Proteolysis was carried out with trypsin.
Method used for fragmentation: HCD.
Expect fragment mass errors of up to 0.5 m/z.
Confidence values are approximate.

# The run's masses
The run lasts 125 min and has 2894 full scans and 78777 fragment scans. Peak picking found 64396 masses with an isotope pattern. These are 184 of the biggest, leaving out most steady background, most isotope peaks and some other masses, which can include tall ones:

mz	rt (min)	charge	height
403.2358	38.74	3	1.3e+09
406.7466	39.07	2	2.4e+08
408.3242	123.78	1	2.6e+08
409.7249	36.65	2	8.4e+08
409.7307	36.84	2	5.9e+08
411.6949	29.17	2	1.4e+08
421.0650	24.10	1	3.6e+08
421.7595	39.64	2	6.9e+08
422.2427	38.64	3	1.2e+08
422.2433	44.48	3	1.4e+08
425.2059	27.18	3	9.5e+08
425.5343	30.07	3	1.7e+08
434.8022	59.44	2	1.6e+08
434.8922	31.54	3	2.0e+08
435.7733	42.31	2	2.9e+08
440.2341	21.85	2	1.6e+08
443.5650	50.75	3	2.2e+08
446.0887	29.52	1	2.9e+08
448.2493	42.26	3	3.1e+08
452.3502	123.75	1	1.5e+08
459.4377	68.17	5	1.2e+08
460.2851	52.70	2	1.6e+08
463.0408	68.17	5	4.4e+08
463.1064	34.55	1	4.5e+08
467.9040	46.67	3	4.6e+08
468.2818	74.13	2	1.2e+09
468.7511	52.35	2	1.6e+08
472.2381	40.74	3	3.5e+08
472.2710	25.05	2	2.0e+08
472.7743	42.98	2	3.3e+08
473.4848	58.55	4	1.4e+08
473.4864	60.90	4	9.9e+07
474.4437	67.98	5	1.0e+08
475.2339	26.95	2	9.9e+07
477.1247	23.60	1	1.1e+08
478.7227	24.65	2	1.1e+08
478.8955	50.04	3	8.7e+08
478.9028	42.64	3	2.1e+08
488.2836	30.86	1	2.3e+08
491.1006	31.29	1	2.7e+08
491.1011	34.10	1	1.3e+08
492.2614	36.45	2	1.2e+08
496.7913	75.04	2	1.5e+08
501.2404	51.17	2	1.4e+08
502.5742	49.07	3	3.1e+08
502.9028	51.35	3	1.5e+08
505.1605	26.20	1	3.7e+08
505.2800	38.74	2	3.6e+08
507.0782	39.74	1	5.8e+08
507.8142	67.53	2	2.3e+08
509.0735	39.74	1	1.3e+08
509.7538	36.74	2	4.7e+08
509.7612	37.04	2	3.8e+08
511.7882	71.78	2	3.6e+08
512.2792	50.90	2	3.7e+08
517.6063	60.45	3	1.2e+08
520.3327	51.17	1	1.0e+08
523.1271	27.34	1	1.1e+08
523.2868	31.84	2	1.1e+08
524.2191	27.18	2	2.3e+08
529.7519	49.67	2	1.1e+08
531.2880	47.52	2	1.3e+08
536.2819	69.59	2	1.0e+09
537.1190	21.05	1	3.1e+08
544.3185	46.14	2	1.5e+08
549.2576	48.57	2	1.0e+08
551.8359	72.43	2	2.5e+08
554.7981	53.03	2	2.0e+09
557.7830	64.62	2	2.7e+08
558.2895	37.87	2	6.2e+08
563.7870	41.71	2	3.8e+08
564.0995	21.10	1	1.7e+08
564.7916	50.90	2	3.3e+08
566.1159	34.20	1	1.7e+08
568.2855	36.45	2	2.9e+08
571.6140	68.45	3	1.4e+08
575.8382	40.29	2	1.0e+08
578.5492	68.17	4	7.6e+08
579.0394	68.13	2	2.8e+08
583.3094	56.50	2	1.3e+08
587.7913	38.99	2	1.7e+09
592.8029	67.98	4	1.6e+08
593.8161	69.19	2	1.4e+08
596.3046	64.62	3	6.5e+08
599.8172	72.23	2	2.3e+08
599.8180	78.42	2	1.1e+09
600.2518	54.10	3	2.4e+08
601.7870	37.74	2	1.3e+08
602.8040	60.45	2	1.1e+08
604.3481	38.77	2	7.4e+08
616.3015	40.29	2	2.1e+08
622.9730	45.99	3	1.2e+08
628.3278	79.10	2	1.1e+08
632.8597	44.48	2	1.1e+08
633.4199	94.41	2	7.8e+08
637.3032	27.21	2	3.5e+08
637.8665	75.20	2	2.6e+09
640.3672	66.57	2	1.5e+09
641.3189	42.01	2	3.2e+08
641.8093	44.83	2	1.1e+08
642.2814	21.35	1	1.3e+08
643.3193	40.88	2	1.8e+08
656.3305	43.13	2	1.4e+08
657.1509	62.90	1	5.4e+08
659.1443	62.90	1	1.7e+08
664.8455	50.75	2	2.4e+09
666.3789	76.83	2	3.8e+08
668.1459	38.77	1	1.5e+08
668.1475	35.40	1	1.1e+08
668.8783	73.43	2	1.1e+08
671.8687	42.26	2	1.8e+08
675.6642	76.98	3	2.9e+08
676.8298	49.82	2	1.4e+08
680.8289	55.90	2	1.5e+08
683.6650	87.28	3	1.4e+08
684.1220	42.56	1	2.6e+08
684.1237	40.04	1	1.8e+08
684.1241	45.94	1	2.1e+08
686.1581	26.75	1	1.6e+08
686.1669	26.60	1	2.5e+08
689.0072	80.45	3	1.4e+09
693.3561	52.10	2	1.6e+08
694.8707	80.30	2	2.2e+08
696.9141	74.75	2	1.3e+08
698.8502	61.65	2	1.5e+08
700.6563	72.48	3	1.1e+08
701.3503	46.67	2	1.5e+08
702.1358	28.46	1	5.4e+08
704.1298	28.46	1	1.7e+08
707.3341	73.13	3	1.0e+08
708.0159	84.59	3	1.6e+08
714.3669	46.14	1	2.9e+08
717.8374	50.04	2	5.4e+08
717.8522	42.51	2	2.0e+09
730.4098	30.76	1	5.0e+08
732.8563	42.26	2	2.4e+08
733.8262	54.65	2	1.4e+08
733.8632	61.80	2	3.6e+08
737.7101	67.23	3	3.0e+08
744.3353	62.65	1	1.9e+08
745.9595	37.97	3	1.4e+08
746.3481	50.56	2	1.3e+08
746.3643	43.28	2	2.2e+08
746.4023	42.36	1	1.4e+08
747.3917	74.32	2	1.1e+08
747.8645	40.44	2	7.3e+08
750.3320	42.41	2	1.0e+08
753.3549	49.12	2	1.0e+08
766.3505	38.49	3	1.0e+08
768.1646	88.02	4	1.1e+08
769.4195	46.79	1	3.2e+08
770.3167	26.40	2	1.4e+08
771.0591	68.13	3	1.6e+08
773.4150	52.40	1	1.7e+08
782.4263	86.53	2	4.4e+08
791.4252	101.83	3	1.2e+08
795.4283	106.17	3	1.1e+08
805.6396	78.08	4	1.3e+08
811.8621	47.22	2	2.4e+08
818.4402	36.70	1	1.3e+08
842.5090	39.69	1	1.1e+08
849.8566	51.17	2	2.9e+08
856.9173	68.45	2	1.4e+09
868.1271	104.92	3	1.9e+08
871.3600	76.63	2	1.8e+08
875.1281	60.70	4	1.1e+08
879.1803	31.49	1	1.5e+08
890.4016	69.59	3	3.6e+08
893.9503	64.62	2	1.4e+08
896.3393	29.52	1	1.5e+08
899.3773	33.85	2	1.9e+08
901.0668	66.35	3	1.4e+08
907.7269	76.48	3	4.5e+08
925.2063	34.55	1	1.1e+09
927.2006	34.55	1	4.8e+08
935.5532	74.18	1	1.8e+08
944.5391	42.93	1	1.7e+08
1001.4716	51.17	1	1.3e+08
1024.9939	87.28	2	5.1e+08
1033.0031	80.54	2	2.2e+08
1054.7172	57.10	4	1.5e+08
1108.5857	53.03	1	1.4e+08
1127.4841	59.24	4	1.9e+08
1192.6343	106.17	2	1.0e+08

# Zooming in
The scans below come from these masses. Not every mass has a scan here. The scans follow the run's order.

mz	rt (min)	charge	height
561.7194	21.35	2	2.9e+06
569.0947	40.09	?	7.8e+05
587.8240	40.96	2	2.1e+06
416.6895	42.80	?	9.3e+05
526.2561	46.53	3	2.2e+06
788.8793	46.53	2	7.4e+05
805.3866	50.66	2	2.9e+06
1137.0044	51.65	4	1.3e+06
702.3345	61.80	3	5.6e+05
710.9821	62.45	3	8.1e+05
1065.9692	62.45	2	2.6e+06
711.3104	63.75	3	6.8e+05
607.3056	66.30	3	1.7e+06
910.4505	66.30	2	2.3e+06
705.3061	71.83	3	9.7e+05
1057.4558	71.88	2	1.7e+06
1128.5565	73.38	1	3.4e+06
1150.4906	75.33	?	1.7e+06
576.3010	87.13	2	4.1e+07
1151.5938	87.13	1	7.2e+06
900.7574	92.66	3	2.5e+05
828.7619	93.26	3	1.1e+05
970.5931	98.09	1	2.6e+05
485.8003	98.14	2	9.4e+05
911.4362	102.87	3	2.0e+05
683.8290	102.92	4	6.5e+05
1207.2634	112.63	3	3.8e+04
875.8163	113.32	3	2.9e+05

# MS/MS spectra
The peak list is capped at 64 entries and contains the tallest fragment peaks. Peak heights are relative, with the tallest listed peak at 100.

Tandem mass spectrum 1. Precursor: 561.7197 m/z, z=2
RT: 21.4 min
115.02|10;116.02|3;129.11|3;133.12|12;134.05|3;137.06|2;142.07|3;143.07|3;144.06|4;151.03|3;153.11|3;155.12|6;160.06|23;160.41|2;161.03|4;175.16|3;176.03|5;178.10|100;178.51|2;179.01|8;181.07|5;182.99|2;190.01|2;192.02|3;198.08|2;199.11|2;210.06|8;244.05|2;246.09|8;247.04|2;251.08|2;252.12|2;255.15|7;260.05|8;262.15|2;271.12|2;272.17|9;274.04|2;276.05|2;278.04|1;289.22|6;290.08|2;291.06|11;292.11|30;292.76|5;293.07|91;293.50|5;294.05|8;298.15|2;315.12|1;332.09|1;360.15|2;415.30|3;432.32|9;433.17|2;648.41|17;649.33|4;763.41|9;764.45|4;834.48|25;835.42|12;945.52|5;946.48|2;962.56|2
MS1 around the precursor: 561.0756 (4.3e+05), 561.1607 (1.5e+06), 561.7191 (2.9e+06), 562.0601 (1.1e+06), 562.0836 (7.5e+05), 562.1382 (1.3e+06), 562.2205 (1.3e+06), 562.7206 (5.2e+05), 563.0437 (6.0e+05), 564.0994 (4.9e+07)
Peak assignments:
175.16: y1 +R
432.32: y3 +C(cam)P
648.41: y5 +SE
763.41: y6 +D
834.48: y7 +A
962.56: y8 +Q
289.22: b2 +C(cam)Q
360.15: b3 +A
255.15: y2-NH3
415.30: y3-NH3
945.52: y8-NH3
133.12: a1
272.17: b2-NH3 or y2
433.17: y3+i
649.33: y5+i
764.45: y6+i
835.42: y7+i
946.48: y8-NH3+i
Peptide: C(cam)QADSEC(cam)PR
Est. probability: 99%

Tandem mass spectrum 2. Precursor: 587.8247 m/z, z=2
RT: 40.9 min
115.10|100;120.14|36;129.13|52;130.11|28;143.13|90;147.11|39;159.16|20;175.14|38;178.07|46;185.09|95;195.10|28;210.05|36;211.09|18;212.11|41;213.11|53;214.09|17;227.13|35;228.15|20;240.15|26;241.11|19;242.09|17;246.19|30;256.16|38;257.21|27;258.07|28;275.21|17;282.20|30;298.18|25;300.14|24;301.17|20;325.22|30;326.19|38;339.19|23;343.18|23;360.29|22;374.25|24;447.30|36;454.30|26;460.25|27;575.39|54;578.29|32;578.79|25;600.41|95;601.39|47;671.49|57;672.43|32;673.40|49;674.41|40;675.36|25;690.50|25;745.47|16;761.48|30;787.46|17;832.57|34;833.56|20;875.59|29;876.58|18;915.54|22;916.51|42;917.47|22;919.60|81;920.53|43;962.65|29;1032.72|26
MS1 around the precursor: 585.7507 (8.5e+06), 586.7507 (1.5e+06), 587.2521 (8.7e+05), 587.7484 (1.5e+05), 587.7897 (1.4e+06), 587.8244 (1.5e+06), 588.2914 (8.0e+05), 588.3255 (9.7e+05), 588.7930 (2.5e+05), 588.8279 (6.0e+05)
Peak assignments:
147.11: y1 +K
246.19: y2 +V
360.29: y3 +N
447.30: y4 +S
575.39: y5 +K
690.50: y6 +D
761.48: y7 +A
832.57: y8 +A
919.60: y9 +S
460.25: y9²⁺
1032.72: y10 +L
143.13: b1 +(carb)-V
256.16: b2 +L
343.18: b3 +S
600.41: b6 +AAD
129.13: y1-H2O
325.22: b3-H2O
115.10: a1
787.46: a8
578.79: parent-H2O²⁺
601.39: b6+i
833.56: y8+i
920.53: y9+i
Peptide: (carb)-VLSAADKSNVK
Est. probability: 90%

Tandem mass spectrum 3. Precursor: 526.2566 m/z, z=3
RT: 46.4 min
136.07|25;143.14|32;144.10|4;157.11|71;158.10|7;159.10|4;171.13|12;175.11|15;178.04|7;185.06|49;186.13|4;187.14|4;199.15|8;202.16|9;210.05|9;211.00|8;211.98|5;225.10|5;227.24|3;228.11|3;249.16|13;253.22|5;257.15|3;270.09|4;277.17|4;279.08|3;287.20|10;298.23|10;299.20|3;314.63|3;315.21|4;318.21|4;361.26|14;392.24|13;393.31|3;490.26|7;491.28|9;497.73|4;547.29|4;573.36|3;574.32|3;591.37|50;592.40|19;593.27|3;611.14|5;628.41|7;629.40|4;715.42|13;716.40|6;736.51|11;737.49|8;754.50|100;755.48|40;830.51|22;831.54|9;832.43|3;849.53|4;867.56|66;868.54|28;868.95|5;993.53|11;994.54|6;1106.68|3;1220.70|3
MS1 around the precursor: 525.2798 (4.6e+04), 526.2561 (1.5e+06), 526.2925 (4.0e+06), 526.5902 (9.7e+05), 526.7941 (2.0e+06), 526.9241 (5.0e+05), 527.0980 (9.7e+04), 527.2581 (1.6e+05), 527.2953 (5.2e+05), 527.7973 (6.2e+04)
Peak assignments:
175.11: y1 +R
392.24: y3 +GC(cam)
491.28: y4 +V
628.41: y5 +H
715.42: y6 +S
830.51: y7 +D
993.53: y8 +Y
1106.68: y9 +L
1220.70: y11 +GG
171.13: b2 +GL
270.09: b3 +V
157.11: y1-H2O
318.21: y2-NH3
573.36: y10-H2O²⁺
143.14: a2
136.07: imm. Y
393.31: y3+i
716.40: y6+i
831.54: y7+i
994.54: y8+i
Peptide: GLVSGGLYDSHVGC(cam)R
Est. probability: 99%

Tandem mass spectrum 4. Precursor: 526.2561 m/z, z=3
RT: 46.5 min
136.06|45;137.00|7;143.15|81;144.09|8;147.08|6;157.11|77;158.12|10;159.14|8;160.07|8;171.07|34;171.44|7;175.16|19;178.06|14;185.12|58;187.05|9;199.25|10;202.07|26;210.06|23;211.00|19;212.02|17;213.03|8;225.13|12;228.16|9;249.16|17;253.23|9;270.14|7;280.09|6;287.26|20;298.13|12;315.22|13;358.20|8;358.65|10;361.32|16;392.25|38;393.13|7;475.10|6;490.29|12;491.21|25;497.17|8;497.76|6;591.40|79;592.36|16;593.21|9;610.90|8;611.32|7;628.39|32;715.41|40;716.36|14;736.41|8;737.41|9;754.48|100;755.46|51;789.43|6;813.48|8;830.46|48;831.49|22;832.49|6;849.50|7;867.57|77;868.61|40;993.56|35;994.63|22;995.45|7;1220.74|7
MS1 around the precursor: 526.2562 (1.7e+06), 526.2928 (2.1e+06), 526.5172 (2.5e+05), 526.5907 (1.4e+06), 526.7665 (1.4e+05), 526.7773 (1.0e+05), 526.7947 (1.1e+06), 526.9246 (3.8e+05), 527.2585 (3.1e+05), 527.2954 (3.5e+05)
The same precursor as scan 3 and at about the same time. Recurring here: that scan's y1, y3, y4, y5, y6, y7, y8 and y11.
Peak assignments:
175.16: y1 +R
392.25: y3 +GC(cam)
491.21: y4 +V
628.39: y5 +H
715.41: y6 +S
358.20: y6²⁺
830.46: y7 +D
993.56: y8 +Y
497.17: y8²⁺
1220.74: y11 +GGL
610.90: y11²⁺
171.07: b2 +GL
270.14: b3 +V
157.11: y1-H2O
143.15: a2
136.06: imm. Y
393.13: y3+i
716.36: y6+i
831.49: y7+i
994.63: y8+i
Peptide: GLVSGGLYDSHVGC(cam)R
Est. probability: 99%

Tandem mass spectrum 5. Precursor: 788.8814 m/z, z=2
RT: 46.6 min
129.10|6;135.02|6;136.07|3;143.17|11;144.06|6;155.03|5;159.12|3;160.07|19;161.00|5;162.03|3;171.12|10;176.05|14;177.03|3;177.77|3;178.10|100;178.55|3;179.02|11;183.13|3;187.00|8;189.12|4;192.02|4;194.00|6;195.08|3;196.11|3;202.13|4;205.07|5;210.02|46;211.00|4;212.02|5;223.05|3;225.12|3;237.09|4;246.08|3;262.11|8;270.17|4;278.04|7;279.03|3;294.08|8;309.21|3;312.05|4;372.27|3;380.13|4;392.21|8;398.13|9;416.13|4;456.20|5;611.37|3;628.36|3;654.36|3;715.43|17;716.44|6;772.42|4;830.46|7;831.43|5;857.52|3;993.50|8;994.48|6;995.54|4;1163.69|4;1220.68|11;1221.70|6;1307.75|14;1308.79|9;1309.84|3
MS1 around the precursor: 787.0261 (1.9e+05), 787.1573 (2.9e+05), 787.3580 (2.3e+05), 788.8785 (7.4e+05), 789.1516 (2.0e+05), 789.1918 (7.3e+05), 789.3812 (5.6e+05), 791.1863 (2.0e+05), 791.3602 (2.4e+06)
The same neutral mass as scan 3, at another charge and at about the same time. Shared peaks include that scan's b2, b3, y3, y5, y6, y7, y8 and y11.
Peak assignments:
392.21: y3 +GC(cam)R
628.36: y5 +HV
715.43: y6 +S
830.46: y7 +D
993.50: y8 +Y
1163.69: y10 +GL
1220.68: y11 +G
1307.75: y12 +S
654.36: y12²⁺
171.12: b2 +GL
270.17: b3 +V
611.37: y5-NH3
143.17: a2
716.44: y6+i
994.48: y8+i
1221.70: y11+i
1308.79: y12+i
Peptide: GLVSGGLYDSHVGC(cam)R
Est. probability: 99%

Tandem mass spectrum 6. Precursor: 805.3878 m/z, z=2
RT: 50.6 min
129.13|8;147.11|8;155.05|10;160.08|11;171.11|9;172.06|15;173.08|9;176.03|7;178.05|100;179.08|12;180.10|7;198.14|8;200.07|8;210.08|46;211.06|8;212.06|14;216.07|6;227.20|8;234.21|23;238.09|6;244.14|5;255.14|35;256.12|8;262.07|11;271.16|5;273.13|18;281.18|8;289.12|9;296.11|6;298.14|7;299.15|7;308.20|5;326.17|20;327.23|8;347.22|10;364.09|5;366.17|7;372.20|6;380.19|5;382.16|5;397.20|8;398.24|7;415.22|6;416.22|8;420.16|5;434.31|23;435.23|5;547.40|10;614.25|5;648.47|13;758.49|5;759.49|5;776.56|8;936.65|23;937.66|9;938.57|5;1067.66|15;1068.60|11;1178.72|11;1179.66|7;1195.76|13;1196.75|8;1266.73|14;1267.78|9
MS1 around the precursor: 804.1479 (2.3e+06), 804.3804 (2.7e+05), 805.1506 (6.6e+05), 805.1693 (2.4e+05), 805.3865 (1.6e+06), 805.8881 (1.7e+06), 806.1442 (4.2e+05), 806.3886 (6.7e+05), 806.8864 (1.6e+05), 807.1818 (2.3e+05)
Peak assignments:
147.11: y1 +K
234.21: y2 +S
347.22: y3 +L
434.31: y4 +S
547.40: y5 +L
648.47: y6 +T
776.56: y7 +Q
936.65: y8 +C(cam)
1067.66: y9 +M
1195.76: y10 +Q
1266.73: y11 +A
172.06: b2 +GN
273.13: b3 +T
415.22: b5 +AA
129.13: y1-H2O
216.07: y2-H2O
416.22: y4-H2O
758.49: y7-H2O
155.05: b2-NH3
255.14: b3-H2O
326.17: b4-H2O
397.20: b5-H2O
435.23: y4+i
937.66: y8+i
1068.60: y9+i
1196.75: y10+i
1267.78: y11+i
Peptide: GNTAAQMC(cam)QTLSLSK
Est. probability: 99%

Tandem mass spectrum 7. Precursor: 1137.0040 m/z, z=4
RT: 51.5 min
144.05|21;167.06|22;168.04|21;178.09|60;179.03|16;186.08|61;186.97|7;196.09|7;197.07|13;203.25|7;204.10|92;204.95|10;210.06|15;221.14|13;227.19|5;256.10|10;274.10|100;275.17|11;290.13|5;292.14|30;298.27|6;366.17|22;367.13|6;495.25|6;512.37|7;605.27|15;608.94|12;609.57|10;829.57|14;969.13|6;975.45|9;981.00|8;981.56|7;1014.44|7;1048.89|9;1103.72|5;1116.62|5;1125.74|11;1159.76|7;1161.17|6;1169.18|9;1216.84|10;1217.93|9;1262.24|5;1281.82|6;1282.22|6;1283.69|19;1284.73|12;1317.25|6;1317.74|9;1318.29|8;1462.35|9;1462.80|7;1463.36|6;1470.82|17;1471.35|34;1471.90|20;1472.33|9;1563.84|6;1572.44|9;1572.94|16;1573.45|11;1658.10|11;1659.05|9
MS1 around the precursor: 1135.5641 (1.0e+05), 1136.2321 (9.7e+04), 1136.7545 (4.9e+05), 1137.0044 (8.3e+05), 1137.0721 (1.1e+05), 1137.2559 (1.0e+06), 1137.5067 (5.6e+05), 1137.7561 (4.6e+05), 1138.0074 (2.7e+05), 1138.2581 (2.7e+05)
Peak assignments: no ion series assigned
Peptide: unassigned

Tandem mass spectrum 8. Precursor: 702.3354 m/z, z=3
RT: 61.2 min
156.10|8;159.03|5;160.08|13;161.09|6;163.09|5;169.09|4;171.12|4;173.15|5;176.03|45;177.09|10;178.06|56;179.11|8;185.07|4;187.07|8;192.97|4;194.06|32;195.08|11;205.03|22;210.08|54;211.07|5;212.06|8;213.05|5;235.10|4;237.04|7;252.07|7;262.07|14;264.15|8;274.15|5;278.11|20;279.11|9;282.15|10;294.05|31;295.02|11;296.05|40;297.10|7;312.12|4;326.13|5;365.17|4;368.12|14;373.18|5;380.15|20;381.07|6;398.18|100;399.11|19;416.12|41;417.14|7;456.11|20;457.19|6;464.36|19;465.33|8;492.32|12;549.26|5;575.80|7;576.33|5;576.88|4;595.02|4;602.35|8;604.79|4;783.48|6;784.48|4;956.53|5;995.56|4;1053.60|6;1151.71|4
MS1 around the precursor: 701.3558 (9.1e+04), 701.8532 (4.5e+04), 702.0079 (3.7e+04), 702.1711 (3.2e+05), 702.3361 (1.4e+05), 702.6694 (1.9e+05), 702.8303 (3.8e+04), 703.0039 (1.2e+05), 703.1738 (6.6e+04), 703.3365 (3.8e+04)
Peak assignments:
156.10: y1 +H
368.12: y3 +PD
602.35: y5 +PH
956.53: y9
1053.60: y10 +P
205.03: b1 +(cam)-F
365.17: b2 +C(cam)
464.36: b3 +V
416.12: y12-H2O³⁺
465.33: b3+i
Peptide: (cam)-FC(cam)VPPSPIPPAGPEPHPDH
Est. probability: 40%

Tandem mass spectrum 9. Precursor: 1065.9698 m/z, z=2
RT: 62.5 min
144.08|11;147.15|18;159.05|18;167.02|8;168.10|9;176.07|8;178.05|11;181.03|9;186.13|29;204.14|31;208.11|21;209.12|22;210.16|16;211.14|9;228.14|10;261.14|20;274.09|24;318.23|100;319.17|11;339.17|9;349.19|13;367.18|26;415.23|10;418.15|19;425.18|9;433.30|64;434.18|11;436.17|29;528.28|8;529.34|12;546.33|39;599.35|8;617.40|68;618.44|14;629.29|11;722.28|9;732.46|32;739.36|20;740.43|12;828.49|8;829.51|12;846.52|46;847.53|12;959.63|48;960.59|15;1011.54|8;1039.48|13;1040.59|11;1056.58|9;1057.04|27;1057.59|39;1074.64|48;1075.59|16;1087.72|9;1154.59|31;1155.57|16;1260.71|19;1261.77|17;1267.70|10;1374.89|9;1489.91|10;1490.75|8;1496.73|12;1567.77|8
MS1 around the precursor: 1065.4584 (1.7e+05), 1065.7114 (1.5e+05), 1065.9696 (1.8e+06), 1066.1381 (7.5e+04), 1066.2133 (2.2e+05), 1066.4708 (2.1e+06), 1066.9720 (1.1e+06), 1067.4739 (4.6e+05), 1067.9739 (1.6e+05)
Peak assignments:
147.15: y1 +K
204.14: y2 +G
261.14: y3 +G
318.23: y4 +G
433.30: y5 +D
546.33: y6 +L
617.40: y7 +A
732.46: y8 +D
846.52: y9 +N
959.63: y10 +L
1074.64: y11 +D
1260.71: y12 +W
528.28: b6
186.13: y2-H2O
415.23: y5-H2O
529.34: y6-NH3
599.35: y7-H2O
828.49: y9-H2O
829.51: y9-NH3
1056.58: y11-H2O
208.11: b2-H2O
209.12: b2-NH3
367.18: b4-NH3
739.36: b8-H2O
1039.48: b10-H2O
1154.59: b11-H2O
1267.70: b12-H2O
1496.73: b14-H2O
1567.77: b15-H2O
1057.04: parent-H2O²⁺
159.05: imm. W
434.18: y5+i
618.44: y7+i
847.53: y9+i
960.59: y10+i
1075.59: y11+i
1155.57: b11-H2O+i
1261.77: y12+i
Peptide: QPGTSGNDNWDLNDALDGGGK
Est. probability: 99%

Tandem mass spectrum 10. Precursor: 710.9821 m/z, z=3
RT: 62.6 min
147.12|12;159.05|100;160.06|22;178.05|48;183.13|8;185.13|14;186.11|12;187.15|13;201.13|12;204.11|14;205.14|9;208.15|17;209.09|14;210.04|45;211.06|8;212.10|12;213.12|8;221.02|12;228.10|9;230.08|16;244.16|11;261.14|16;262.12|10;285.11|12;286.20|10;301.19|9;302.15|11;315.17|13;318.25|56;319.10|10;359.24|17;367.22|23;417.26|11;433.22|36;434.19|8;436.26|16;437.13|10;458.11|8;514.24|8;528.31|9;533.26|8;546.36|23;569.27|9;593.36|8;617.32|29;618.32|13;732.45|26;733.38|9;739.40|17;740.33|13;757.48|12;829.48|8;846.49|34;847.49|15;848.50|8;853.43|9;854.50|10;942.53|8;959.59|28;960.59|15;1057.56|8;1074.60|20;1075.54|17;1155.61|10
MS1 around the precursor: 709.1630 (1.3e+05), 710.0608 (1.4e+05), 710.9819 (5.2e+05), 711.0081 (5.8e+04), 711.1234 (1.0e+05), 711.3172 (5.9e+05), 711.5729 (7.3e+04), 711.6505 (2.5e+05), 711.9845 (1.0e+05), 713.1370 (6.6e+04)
Same neutral mass as scan 9, in a different charge state and at about the same time. Recurring here: scan 9's y4, y5, y6, y7, y8, y9, y10 and y11.
Peak assignments:
147.12: y1 +K
204.11: y2 +G
261.14: y3 +G
318.25: y4 +G
433.22: y5 +D
546.36: y6 +L
617.32: y7 +A
732.45: y8 +D
846.49: y9 +N
959.59: y10 +L
1074.60: y11 +D
528.31: b6
187.15: y2-NH3
244.16: y3-NH3
301.19: y4-NH3
829.48: y9-NH3
942.53: y10-NH3
208.15: b2-H2O
739.40: b8-H2O
853.43: b9-H2O
159.05: imm. W
434.19: y5+i
618.32: y7+i
733.38: y8+i
847.49: y9+i
960.59: y10+i
Peptide: QPGTSGNDNWDLNDALDGGGK
Est. probability: 99%

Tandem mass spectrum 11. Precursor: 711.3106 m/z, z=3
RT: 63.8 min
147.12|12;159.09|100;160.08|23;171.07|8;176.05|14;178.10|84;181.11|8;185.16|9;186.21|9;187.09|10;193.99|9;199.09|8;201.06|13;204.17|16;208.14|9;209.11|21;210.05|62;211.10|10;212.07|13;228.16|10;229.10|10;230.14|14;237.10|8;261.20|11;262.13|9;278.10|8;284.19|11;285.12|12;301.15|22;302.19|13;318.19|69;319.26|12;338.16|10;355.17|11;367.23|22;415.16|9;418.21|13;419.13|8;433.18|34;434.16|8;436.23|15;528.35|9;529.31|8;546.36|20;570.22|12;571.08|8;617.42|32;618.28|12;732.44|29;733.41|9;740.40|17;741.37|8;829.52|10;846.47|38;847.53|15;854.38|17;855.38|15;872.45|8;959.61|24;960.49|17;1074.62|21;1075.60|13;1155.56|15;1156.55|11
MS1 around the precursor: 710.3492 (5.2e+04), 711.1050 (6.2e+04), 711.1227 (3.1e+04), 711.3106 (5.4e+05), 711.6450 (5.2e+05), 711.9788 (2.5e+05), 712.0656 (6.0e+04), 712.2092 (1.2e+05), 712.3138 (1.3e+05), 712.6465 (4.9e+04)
Compared with scan 9, the neutral mass is about 0.98 Da heavier. The peaks in common include scan 9's y4, y5, y6, y7, y8, y9, y10 and y11.
Peak assignments:
147.12: y1 +K
204.17: y2 +G
261.20: y3 +G
318.19: y4 +G
433.18: y5 +D
546.36: y6 +L
617.42: y7 +A
732.44: y8 +D
846.47: y9 +N
959.61: y10 +L
1074.62: y11 +D
528.35: b6
872.45: b9 +N(deam)DN
186.21: y2-H2O
208.14: b2-H2O
209.11: b2-NH3
854.38: b9-H2O
159.09: imm. W
434.16: y5+i
618.28: y7+i
733.41: y8+i
847.53: y9+i
960.49: y10+i
1075.60: y11+i
Peptide: QPGTSGN(deam)DNWDLNDALDGGGK
Est. probability: 55%
Competing matches: QPGTSGNDN(deam)WDLNDALDGGGK [20%]; Q(deam)PGTSGNDNWDLNDALDGGGK [15%]
These differ only in where the modification sits.

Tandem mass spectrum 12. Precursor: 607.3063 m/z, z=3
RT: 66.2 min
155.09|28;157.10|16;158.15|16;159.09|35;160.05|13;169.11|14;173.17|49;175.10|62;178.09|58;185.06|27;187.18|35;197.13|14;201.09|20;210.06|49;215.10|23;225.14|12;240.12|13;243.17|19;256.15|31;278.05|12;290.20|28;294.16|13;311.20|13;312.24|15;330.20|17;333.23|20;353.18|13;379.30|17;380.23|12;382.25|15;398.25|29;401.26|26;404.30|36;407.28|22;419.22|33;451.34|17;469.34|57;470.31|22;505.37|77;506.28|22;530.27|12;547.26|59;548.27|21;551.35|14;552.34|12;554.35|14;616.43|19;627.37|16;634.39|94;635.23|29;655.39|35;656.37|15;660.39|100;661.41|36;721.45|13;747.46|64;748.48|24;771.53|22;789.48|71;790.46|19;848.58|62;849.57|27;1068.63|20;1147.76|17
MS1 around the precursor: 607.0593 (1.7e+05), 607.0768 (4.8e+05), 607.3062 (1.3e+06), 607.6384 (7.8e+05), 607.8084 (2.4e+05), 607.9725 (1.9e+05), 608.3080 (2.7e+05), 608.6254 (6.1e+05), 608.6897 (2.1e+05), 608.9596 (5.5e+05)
Peak assignments:
175.10: y1 +R
333.23: y3 +SA
404.30: y4 +A
505.37: y5 +T
634.39: y6 +E
747.46: y7 +L
848.58: y8 +T
1068.63: y10 +GY
185.06: b2 +SP
256.15: b3 +A
398.25: b5 +AA
469.34: b6 +A
655.39: b7 +W
158.15: y1-NH3
451.34: b6-H2O
627.37: a7
157.10: a2 or y1-H2O
159.09: imm. W
470.31: b6+i
635.23: y6+i
656.37: b7+i
748.48: y7+i
849.57: y8+i
Peptide: SPAAAAWPGYTLETASAR
Est. probability: 99%

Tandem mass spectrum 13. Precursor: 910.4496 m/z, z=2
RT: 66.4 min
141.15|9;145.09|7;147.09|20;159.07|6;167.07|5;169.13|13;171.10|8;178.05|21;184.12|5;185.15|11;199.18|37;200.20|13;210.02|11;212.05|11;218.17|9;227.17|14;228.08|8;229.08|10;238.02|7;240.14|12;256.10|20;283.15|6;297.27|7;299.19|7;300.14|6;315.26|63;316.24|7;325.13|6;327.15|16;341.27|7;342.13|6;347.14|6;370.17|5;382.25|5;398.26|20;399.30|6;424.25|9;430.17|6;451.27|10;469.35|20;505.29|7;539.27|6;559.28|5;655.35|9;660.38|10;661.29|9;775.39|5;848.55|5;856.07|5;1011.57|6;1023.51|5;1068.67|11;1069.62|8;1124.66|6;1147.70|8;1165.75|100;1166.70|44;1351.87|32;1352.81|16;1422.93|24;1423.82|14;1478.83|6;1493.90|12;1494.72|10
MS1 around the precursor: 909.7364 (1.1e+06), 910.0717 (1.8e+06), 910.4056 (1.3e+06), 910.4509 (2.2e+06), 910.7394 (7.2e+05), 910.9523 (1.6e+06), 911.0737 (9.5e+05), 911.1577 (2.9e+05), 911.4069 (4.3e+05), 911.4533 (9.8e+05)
The same neutral mass as scan 12, at another charge and at about the same time. Recurring here: that scan's b2, b3, b5, b6, b7, y5, y8 and y10.
Peak assignments:
505.29: y5
848.55: y8 +TLE
1011.57: y9 +Y
1068.67: y10 +G
1165.75: y11 +P
1351.87: y12 +W
1422.93: y13 +A
1493.90: y14 +A
185.15: b2 +SP
256.10: b3 +A
327.15: b4 +A
398.26: b5 +A
469.35: b6 +A
655.35: b7 +W
315.26: y3-H2O
1147.70: y11-H2O
167.07: b2-H2O
451.27: b6-H2O
299.19: a4
370.17: a5
159.07: imm. W
399.30: b5+i
1069.62: y10+i
1166.70: y11+i
1352.81: y12+i
1423.82: y13+i
1494.72: y14+i
Peptide: SPAAAAWPGYTLETASAR
Est. probability: 99%

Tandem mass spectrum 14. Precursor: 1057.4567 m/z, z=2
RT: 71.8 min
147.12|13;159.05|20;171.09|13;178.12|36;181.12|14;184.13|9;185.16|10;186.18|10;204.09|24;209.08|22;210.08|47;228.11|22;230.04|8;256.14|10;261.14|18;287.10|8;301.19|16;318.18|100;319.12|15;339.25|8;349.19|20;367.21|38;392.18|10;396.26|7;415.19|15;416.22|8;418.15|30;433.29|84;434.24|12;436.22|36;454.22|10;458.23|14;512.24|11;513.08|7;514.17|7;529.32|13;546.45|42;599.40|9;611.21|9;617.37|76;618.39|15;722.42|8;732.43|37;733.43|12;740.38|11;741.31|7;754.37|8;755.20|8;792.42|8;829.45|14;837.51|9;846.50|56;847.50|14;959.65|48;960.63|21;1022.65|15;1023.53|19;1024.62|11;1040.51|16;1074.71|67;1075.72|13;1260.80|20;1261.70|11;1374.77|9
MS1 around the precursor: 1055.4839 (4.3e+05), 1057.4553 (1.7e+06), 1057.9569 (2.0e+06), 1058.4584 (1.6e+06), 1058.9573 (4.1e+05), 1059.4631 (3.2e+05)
Compared with scan 10, this peptide measures about 17.03 Da lighter. The peaks in common include scan 10's y4, y5, y6, y7, y8, y9, y10 and y11.
Peak assignments:
147.12: y1 +K
204.09: y2 +G
261.14: y3 +G
318.18: y4 +G
433.29: y5 +D
546.45: y6 +L
617.37: y7 +A
732.43: y8 +D
846.50: y9 +N
959.65: y10 +L
1074.71: y11 +D
1260.80: y12 +W
1374.77: y13 +N
209.08: b2 +(pyro)-QP
367.21: b4 +GT
454.22: b5 +S
740.38: b8 +GND
1040.51: b10 +NW
186.18: y2-H2O
301.19: y4-NH3
415.19: y5-H2O
599.40: y7-H2O
829.45: y9-NH3
349.19: b4-H2O
436.22: b5-H2O
722.42: b8-H2O
837.51: b9-NH3
1023.53: b10-NH3
181.12: a2
339.25: a4
159.05: imm. W
434.24: y5+i
618.39: y7+i
733.43: y8+i
847.50: y9+i
960.63: y10+i
1024.62: b10-NH3+i
1075.72: y11+i
1261.70: y12+i
Peptide: (pyro)-QPGTSGNDNWDLNDALDGGGK
Est. probability: 99%

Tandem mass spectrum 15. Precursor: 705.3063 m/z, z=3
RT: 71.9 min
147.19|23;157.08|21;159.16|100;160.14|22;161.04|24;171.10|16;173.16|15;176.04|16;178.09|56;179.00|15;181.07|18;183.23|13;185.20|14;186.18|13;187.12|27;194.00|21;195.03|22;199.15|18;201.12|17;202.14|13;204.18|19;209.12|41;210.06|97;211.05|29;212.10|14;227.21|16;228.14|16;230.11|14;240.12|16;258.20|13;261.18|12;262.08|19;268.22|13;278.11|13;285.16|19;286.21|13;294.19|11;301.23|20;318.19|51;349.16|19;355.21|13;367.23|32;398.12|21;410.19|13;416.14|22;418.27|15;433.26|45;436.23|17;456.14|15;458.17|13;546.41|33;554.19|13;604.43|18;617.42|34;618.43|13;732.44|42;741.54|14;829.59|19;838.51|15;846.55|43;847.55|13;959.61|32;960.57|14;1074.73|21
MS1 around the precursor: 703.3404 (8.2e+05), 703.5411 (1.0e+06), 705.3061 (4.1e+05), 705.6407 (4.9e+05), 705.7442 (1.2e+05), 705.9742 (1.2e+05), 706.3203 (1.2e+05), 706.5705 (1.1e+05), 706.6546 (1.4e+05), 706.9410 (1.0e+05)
The same neutral mass as scan 14, at another charge and at about the same time. The peaks in common include scan 14's y4, y5, y6, y7, y8, y9, y10 and y11.
Peak assignments:
147.19: y1 +K
204.18: y2 +G
261.18: y3 +G
318.19: y4 +G
433.26: y5 +D
546.41: y6 +L
617.42: y7 +A
732.44: y8 +D
846.55: y9 +N
959.61: y10 +L
1074.73: y11 +D
209.12: b2 +(pyro)-QP
367.23: b4 +GT
301.23: y4-NH3
436.23: b5-H2O
159.16: imm. W
618.43: y7+i
847.55: y9+i
960.57: y10+i
Peptide: (pyro)-QPGTSGNDNWDLNDALDGGGK
Est. probability: 99%

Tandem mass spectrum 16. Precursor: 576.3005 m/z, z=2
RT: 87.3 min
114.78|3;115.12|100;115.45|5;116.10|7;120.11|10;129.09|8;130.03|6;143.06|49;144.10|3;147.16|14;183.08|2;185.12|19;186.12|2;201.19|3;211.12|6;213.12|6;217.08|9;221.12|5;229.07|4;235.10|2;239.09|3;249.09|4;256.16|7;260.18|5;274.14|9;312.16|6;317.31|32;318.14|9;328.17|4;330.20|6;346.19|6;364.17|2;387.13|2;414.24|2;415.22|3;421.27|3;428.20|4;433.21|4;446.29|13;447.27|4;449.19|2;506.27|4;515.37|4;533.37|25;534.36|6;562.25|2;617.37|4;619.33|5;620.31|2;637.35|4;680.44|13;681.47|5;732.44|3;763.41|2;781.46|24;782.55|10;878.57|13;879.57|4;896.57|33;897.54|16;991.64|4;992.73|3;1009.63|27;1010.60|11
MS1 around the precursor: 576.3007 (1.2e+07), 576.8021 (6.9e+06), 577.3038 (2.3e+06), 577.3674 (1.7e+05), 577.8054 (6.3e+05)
Peak assignments:
147.16: y1 +K
317.31: y3 +IG
260.18: y5²⁺ +SD
781.46: y7 +YV
896.57: y8 +D
1009.63: y9 +L
143.06: b2 +AA
256.16: b3 +L
534.36: b5 +DY
129.09: y1-H2O
414.24: y4-H2O
415.22: y4-NH3
763.41: y7-H2O
878.57: y8-H2O
991.64: y9-H2O
115.12: a2
782.55: y7+i
879.57: y8-H2O+i
897.54: y8+i
992.73: y9-H2O+i
1010.60: y9+i
Peptide: AALDYVSDIGK
Est. probability: 98%

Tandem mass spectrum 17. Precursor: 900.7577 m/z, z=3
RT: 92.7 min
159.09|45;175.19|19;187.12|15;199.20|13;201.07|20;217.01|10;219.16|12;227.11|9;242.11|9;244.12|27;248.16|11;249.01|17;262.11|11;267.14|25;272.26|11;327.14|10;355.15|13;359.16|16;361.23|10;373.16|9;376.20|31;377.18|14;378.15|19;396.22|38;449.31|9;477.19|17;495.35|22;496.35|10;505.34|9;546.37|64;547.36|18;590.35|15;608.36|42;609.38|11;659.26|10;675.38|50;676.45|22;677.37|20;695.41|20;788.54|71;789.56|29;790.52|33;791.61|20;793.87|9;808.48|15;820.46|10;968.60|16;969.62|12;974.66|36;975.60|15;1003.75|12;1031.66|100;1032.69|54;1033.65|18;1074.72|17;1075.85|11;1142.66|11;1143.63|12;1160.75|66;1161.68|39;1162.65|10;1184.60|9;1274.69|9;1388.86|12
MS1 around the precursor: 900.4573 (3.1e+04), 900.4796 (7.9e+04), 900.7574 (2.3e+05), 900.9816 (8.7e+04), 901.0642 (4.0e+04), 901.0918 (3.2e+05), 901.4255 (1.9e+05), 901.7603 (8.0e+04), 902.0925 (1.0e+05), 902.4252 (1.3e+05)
Peak assignments:
175.19: y1 +R
262.11: y2 +S
376.20: y3 +N
546.37: y5 +GI
675.38: y6 +E
788.54: y7 +L
974.66: y8 +W
1031.66: y9 +G
1160.75: y10 +E
1388.86: y12 +DI
1003.75: y17²⁺
267.14: b2 +EH
396.22: b3 +E
495.35: b4 +V
248.16: b4²⁺
608.36: b5 +L
695.41: b6 +S
808.48: b7 +L
968.60: b8 +C(cam)
1184.60: b10 +SE
1142.66: y10-H2O
1143.63: y10-NH3
378.15: b3-H2O
477.19: b4-H2O
590.35: b5-H2O
790.52: b7-H2O
159.09: imm. W
547.36: y5+i
609.38: b5+i
676.45: y6+i
789.56: y7+i
791.61: b7-H2O+i
969.62: b8+i
975.60: y8+i
1032.69: y9+i
1161.68: y10+i
Peptide: EHEVLSLC(cam)SEQDIEGWLEGINSR
Est. probability: 99%

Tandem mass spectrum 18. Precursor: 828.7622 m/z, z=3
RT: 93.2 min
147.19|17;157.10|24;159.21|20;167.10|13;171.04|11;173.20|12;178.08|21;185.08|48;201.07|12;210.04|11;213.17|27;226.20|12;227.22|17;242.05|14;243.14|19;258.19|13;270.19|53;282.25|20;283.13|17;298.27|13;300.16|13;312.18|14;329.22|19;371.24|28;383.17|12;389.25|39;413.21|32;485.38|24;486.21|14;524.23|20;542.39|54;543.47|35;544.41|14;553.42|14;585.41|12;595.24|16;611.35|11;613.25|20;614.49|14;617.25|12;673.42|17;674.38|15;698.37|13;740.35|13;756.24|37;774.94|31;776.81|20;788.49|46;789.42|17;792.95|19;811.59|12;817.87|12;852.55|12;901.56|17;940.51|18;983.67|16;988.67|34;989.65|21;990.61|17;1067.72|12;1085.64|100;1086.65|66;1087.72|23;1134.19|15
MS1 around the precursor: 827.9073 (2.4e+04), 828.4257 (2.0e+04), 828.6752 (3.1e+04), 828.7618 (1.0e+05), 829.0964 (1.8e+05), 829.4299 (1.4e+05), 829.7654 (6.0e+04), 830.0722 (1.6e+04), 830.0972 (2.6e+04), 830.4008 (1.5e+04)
Peak assignments:
147.19: y1 +K
485.38: y4 +PQL
673.42: y6 +MG
788.49: y7 +D
901.56: y8 +I
988.67: y9 +S
1085.64: y10 +P
300.16: b3 +LSV
413.21: b4 +L
983.67: b9
371.24: y3-NH3
282.25: b3-H2O
852.55: b8-H2O
173.20: a2
585.41: a6
542.39: y5 or b5
789.42: y7+i
989.65: y9+i
1086.65: y10+i
Peptide: LSVLEAEQLPDGFPSIDMGPQLK
Est. probability: 99%

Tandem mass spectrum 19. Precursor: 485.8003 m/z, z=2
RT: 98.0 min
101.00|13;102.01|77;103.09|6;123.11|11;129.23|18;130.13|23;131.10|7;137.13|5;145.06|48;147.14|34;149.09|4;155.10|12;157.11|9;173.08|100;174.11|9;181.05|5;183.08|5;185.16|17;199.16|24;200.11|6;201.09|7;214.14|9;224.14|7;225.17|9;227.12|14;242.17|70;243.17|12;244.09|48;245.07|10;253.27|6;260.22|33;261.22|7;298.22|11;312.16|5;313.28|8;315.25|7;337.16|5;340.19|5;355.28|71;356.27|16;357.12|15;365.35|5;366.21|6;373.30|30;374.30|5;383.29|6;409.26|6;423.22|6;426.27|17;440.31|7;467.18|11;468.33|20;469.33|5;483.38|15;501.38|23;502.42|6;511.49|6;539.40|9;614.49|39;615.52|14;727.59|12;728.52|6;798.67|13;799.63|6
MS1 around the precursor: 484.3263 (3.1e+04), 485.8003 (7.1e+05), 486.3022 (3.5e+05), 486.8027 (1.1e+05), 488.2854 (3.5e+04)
Peak assignments:
147.14: y1 +K
260.22: y2 +L
373.30: y3 +L
501.38: y4 +Q
614.49: y5 +L
727.59: y6 +L
798.67: y7 +A
173.08: b1 +(carb)-E
244.09: b2 +A
130.13: y1-NH3
242.17: y2-H2O
355.28: y3-H2O
483.38: y4-H2O
340.19: b3-NH3
145.06: a1
374.30: y3+i
502.42: y4+i
615.52: y5+i
728.52: y6+i
799.63: y7+i
Peptide: (carb)-EALLQLLK
Est. probability: 90%

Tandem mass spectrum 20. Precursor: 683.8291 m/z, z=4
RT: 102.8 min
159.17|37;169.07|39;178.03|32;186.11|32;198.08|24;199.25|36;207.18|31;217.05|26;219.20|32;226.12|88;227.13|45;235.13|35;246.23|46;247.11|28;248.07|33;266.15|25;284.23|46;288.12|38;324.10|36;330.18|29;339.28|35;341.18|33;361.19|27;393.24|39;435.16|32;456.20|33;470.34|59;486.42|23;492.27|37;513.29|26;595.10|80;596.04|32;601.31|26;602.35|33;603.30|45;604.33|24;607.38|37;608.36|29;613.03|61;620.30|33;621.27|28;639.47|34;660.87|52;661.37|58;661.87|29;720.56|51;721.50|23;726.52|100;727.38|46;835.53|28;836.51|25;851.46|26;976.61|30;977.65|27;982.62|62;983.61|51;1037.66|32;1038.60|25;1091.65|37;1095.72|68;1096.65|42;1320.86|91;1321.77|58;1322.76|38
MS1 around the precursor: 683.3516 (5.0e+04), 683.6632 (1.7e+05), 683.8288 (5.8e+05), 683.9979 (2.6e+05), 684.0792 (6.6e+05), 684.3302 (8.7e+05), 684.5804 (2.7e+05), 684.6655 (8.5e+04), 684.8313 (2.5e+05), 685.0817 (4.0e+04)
Peak assignments:
284.23: y2 +HK
470.34: y3 +W
607.38: y4 +H
720.56: y5 +L
835.53: y6 +D
982.62: y7 +F
1095.72: y8 +L
1320.86: y10 +PQ
186.11: b2 +GQ
620.30: b6
602.35: b6-H2O
330.18: a4
159.17: imm. W
721.50: y5+i
1096.65: y8+i
1321.77: y10+i
Peptide: GQDGDFVSC(cam)IFSVPQLFDLHWHK
Est. probability: 90%

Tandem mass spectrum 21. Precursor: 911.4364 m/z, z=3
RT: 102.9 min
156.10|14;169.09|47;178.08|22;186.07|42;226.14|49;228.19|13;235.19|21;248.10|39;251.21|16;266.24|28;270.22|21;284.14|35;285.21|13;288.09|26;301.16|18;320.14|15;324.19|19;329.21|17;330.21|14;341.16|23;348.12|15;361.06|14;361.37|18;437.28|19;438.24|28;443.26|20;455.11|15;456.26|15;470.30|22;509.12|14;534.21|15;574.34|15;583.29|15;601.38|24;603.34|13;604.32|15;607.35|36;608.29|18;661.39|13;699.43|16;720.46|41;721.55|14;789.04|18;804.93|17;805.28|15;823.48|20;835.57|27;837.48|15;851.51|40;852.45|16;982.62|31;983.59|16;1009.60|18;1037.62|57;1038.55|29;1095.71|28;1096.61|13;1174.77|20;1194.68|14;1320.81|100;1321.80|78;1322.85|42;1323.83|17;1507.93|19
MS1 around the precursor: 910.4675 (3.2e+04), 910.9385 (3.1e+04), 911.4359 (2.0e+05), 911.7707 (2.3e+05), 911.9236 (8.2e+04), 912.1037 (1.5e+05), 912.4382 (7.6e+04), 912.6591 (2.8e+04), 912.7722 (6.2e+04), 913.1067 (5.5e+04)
Same neutral mass as scan 20, at another charge and at about the same time. Recurring here: scan 20's y2, y3, y4, y5, y6, y7, y8 and y10.
Peak assignments:
284.14: y2 +HK
470.30: y3 +W
607.35: y4 +H
720.46: y5 +L
361.06: y5²⁺
835.57: y6 +D
982.62: y7 +F
1095.71: y8 +L
1320.81: y10 +PQ
186.07: b2 +GQ
301.16: b3 +D
266.24: y2-H2O
169.09: b2-NH3
341.16: b4-NH3
456.26: b5-NH3
608.29: y4+i
721.55: y5+i
983.59: y7+i
1096.61: y8+i
1321.80: y10+i
Peptide: GQDGDFVSC(cam)IFSVPQLFDLHWHK
Est. probability: 90%

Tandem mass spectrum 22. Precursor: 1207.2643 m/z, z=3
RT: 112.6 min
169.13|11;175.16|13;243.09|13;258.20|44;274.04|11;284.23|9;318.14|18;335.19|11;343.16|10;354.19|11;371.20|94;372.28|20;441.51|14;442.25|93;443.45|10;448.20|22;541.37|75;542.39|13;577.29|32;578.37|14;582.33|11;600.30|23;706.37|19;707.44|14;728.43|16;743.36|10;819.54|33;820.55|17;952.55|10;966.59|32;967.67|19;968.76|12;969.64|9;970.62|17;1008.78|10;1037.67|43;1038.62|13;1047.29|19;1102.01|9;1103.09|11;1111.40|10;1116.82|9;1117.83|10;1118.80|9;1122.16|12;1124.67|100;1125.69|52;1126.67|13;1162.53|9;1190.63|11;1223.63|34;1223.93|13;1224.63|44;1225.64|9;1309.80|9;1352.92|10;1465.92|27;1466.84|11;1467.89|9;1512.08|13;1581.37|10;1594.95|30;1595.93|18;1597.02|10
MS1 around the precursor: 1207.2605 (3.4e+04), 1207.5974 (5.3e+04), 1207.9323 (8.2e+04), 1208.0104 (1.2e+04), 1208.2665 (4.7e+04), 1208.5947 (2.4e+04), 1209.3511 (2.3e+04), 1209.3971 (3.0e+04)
Peak assignments:
175.16: y1 +R
1037.67: y20²⁺
258.20: b2 +(cam)-SL
371.20: b3 +I
1124.67: b20²⁺
448.20: y4-H2O
1223.63: y23-H2O²⁺
1224.63: b22-H2O²⁺
343.16: a3
372.28: b3+i
Peptide: (cam)-SLIDRSALDQYRAGTLSITEFADMLSGNASGFR
Est. probability: 30%

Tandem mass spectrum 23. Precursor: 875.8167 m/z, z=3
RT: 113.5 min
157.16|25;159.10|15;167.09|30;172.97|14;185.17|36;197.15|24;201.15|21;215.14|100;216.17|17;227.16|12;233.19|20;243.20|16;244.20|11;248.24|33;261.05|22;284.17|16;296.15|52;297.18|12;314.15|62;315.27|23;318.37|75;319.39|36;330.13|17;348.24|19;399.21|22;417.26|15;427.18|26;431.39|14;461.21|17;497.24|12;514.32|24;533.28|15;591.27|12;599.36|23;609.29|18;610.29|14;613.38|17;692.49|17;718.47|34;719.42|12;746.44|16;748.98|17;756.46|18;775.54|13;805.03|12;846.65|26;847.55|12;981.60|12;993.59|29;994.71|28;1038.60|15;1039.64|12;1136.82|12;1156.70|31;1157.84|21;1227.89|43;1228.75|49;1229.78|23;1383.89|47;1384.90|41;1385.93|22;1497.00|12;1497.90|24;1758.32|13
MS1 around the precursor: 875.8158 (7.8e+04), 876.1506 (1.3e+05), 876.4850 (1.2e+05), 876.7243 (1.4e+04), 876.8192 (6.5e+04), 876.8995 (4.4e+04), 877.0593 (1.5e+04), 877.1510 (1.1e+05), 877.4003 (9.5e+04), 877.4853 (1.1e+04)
Peak assignments:
248.24: y2 +TK
533.28: y4 +WV
718.47: y6 +GQ
846.65: y7 +K
993.59: y8 +F
1156.70: y9 +Y
1227.89: y10 +A
1383.89: y12 +GV
692.49: y12²⁺
1497.00: y13 +L
748.98: y13²⁺
243.20: b2 +EL
427.18: b4 +PS
756.46: b7 +EIS
215.14: a2
399.21: a4
159.10: imm. W
719.42: y6+i
847.55: y7+i
1157.84: y9+i
1384.90: y12+i
Peptide: ELPSEISIFLLGVAYFKGQWVTK
Est. probability: 99%

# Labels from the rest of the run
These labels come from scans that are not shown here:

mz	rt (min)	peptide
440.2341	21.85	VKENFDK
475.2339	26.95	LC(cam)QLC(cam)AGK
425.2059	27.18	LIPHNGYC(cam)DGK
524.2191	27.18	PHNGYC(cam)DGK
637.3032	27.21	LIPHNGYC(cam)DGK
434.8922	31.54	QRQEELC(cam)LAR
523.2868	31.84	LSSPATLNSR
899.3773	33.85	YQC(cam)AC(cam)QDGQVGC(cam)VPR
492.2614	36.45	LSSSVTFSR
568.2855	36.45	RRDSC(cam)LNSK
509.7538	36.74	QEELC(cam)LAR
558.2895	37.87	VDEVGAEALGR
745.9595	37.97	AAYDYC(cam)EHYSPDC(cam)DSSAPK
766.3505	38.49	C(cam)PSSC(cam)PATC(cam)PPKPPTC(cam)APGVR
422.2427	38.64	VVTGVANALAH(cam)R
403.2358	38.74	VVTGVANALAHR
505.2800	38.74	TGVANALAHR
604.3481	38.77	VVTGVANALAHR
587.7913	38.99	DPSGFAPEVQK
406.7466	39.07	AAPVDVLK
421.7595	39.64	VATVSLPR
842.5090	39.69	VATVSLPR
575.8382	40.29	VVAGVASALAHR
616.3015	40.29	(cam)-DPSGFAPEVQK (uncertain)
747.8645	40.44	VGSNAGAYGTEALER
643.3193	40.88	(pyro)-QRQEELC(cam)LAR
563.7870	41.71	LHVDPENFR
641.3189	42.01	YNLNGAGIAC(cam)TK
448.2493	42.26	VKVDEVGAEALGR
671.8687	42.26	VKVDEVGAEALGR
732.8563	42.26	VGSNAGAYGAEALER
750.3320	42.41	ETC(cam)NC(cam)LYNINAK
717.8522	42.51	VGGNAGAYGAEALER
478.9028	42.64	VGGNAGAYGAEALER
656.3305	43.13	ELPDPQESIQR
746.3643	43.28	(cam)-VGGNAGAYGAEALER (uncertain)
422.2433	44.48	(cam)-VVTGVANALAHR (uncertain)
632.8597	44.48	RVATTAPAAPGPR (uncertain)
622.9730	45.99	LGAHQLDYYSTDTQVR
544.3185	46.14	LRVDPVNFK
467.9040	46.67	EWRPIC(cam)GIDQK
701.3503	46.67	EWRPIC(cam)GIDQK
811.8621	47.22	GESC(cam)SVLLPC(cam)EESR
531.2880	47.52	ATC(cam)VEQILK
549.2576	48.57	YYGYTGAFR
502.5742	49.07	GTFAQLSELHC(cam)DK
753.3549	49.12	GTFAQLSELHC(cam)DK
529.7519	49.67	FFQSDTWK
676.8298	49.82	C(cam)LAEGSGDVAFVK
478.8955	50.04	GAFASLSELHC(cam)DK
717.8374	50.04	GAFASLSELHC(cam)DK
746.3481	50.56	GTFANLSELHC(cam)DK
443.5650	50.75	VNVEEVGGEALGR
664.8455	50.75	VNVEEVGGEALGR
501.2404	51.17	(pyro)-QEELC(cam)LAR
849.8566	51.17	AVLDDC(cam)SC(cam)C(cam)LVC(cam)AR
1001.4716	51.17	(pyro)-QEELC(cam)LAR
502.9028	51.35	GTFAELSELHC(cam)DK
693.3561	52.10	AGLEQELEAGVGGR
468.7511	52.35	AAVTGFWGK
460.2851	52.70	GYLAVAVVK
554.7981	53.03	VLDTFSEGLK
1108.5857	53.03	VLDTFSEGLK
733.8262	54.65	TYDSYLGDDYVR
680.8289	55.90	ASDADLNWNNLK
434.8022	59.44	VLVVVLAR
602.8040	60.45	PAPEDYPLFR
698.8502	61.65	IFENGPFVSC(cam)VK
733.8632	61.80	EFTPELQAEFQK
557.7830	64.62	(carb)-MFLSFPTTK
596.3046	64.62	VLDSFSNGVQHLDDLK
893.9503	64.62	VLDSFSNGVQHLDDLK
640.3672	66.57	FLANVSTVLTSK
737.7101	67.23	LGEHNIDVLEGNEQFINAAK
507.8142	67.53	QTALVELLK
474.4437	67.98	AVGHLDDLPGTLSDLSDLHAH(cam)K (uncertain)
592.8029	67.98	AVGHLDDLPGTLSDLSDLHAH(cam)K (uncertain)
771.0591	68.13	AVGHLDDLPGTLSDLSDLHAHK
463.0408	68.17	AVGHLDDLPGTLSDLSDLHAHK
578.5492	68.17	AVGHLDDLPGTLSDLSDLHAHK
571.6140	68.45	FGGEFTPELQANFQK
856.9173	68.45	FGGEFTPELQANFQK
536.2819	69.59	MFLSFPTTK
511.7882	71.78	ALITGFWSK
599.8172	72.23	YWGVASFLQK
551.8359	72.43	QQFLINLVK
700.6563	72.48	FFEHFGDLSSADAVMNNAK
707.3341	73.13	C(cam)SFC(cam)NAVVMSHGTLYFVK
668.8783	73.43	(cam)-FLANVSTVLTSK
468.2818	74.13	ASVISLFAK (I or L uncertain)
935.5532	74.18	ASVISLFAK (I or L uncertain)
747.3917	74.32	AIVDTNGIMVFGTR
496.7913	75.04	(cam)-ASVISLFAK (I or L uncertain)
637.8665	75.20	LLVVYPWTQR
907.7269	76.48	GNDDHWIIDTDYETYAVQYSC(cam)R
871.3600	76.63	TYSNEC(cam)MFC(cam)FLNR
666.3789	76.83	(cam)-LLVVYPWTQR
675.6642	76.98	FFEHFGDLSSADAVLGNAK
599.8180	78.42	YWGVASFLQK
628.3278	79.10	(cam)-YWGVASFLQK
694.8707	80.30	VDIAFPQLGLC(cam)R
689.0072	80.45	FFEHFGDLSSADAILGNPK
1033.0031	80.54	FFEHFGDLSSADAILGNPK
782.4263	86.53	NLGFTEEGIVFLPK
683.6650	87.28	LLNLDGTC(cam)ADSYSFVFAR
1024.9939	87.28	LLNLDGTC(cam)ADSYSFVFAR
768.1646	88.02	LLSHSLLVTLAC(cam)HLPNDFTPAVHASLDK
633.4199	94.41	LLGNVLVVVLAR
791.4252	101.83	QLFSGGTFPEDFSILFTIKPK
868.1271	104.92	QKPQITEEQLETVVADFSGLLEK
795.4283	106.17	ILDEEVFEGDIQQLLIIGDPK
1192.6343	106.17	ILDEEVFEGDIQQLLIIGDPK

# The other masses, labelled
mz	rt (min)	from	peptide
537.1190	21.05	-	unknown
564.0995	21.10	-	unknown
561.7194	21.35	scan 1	C(cam)QADSEC(cam)PR
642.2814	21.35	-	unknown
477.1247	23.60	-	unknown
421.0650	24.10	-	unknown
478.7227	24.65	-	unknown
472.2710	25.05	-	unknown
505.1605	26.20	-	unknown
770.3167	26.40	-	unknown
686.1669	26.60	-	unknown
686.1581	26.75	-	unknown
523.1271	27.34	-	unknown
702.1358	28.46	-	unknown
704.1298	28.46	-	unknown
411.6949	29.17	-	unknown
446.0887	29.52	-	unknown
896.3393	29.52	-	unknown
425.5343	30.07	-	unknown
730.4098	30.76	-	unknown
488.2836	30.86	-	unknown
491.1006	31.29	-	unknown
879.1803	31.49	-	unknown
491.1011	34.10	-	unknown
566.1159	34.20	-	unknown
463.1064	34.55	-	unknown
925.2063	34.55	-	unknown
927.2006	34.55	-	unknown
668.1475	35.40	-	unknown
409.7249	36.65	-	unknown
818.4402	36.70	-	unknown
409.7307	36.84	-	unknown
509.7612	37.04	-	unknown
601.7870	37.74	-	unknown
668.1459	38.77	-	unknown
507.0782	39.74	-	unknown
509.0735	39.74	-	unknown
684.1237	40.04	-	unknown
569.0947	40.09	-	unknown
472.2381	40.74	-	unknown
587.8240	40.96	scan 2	(carb)-VLSAADKSNVK
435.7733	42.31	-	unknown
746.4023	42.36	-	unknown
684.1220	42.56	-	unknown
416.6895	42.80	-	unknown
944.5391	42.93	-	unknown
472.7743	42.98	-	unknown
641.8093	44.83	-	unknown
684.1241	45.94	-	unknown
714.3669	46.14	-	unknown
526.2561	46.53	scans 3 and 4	GLVSGGLYDSHVGC(cam)R
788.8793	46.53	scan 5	GLVSGGLYDSHVGC(cam)R
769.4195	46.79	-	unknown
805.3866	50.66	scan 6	GNTAAQMC(cam)QTLSLSK
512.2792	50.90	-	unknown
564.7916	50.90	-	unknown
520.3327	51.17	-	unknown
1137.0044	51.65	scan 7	unknown
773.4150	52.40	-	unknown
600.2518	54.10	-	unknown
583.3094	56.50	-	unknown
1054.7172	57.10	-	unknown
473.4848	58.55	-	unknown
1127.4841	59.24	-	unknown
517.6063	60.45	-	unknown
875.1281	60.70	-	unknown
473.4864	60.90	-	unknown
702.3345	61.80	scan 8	(cam)-FC(cam)VPPSPIPPAGPEPHPDH (only a guess)
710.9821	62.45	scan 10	QPGTSGNDNWDLNDALDGGGK
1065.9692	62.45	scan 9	QPGTSGNDNWDLNDALDGGGK
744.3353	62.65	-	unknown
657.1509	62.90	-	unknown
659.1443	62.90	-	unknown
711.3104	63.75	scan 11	QPGTSGN(deam)DNWDLNDALDGGGK (site uncertain)
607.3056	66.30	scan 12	SPAAAAWPGYTLETASAR
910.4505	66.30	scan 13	SPAAAAWPGYTLETASAR
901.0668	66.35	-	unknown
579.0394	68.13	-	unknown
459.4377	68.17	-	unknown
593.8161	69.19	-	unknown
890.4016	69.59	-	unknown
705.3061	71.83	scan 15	(pyro)-QPGTSGNDNWDLNDALDGGGK
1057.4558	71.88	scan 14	(pyro)-QPGTSGNDNWDLNDALDGGGK
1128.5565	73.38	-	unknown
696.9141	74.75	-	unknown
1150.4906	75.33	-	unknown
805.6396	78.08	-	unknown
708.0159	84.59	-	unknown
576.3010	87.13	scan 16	AALDYVSDIGK
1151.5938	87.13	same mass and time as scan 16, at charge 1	AALDYVSDIGK
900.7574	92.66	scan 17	EHEVLSLC(cam)SEQDIEGWLEGINSR
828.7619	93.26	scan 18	LSVLEAEQLPDGFPSIDMGPQLK
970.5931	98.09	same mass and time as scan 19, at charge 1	(carb)-EALLQLLK
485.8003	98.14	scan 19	(carb)-EALLQLLK
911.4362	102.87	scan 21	GQDGDFVSC(cam)IFSVPQLFDLHWHK
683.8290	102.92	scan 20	GQDGDFVSC(cam)IFSVPQLFDLHWHK
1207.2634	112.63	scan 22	(cam)-SLIDRSALDQYRAGTLSITEFADMLSGNASGFR (only a guess)
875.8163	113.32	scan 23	ELPSEISIFLLGVAYFKGQWVTK
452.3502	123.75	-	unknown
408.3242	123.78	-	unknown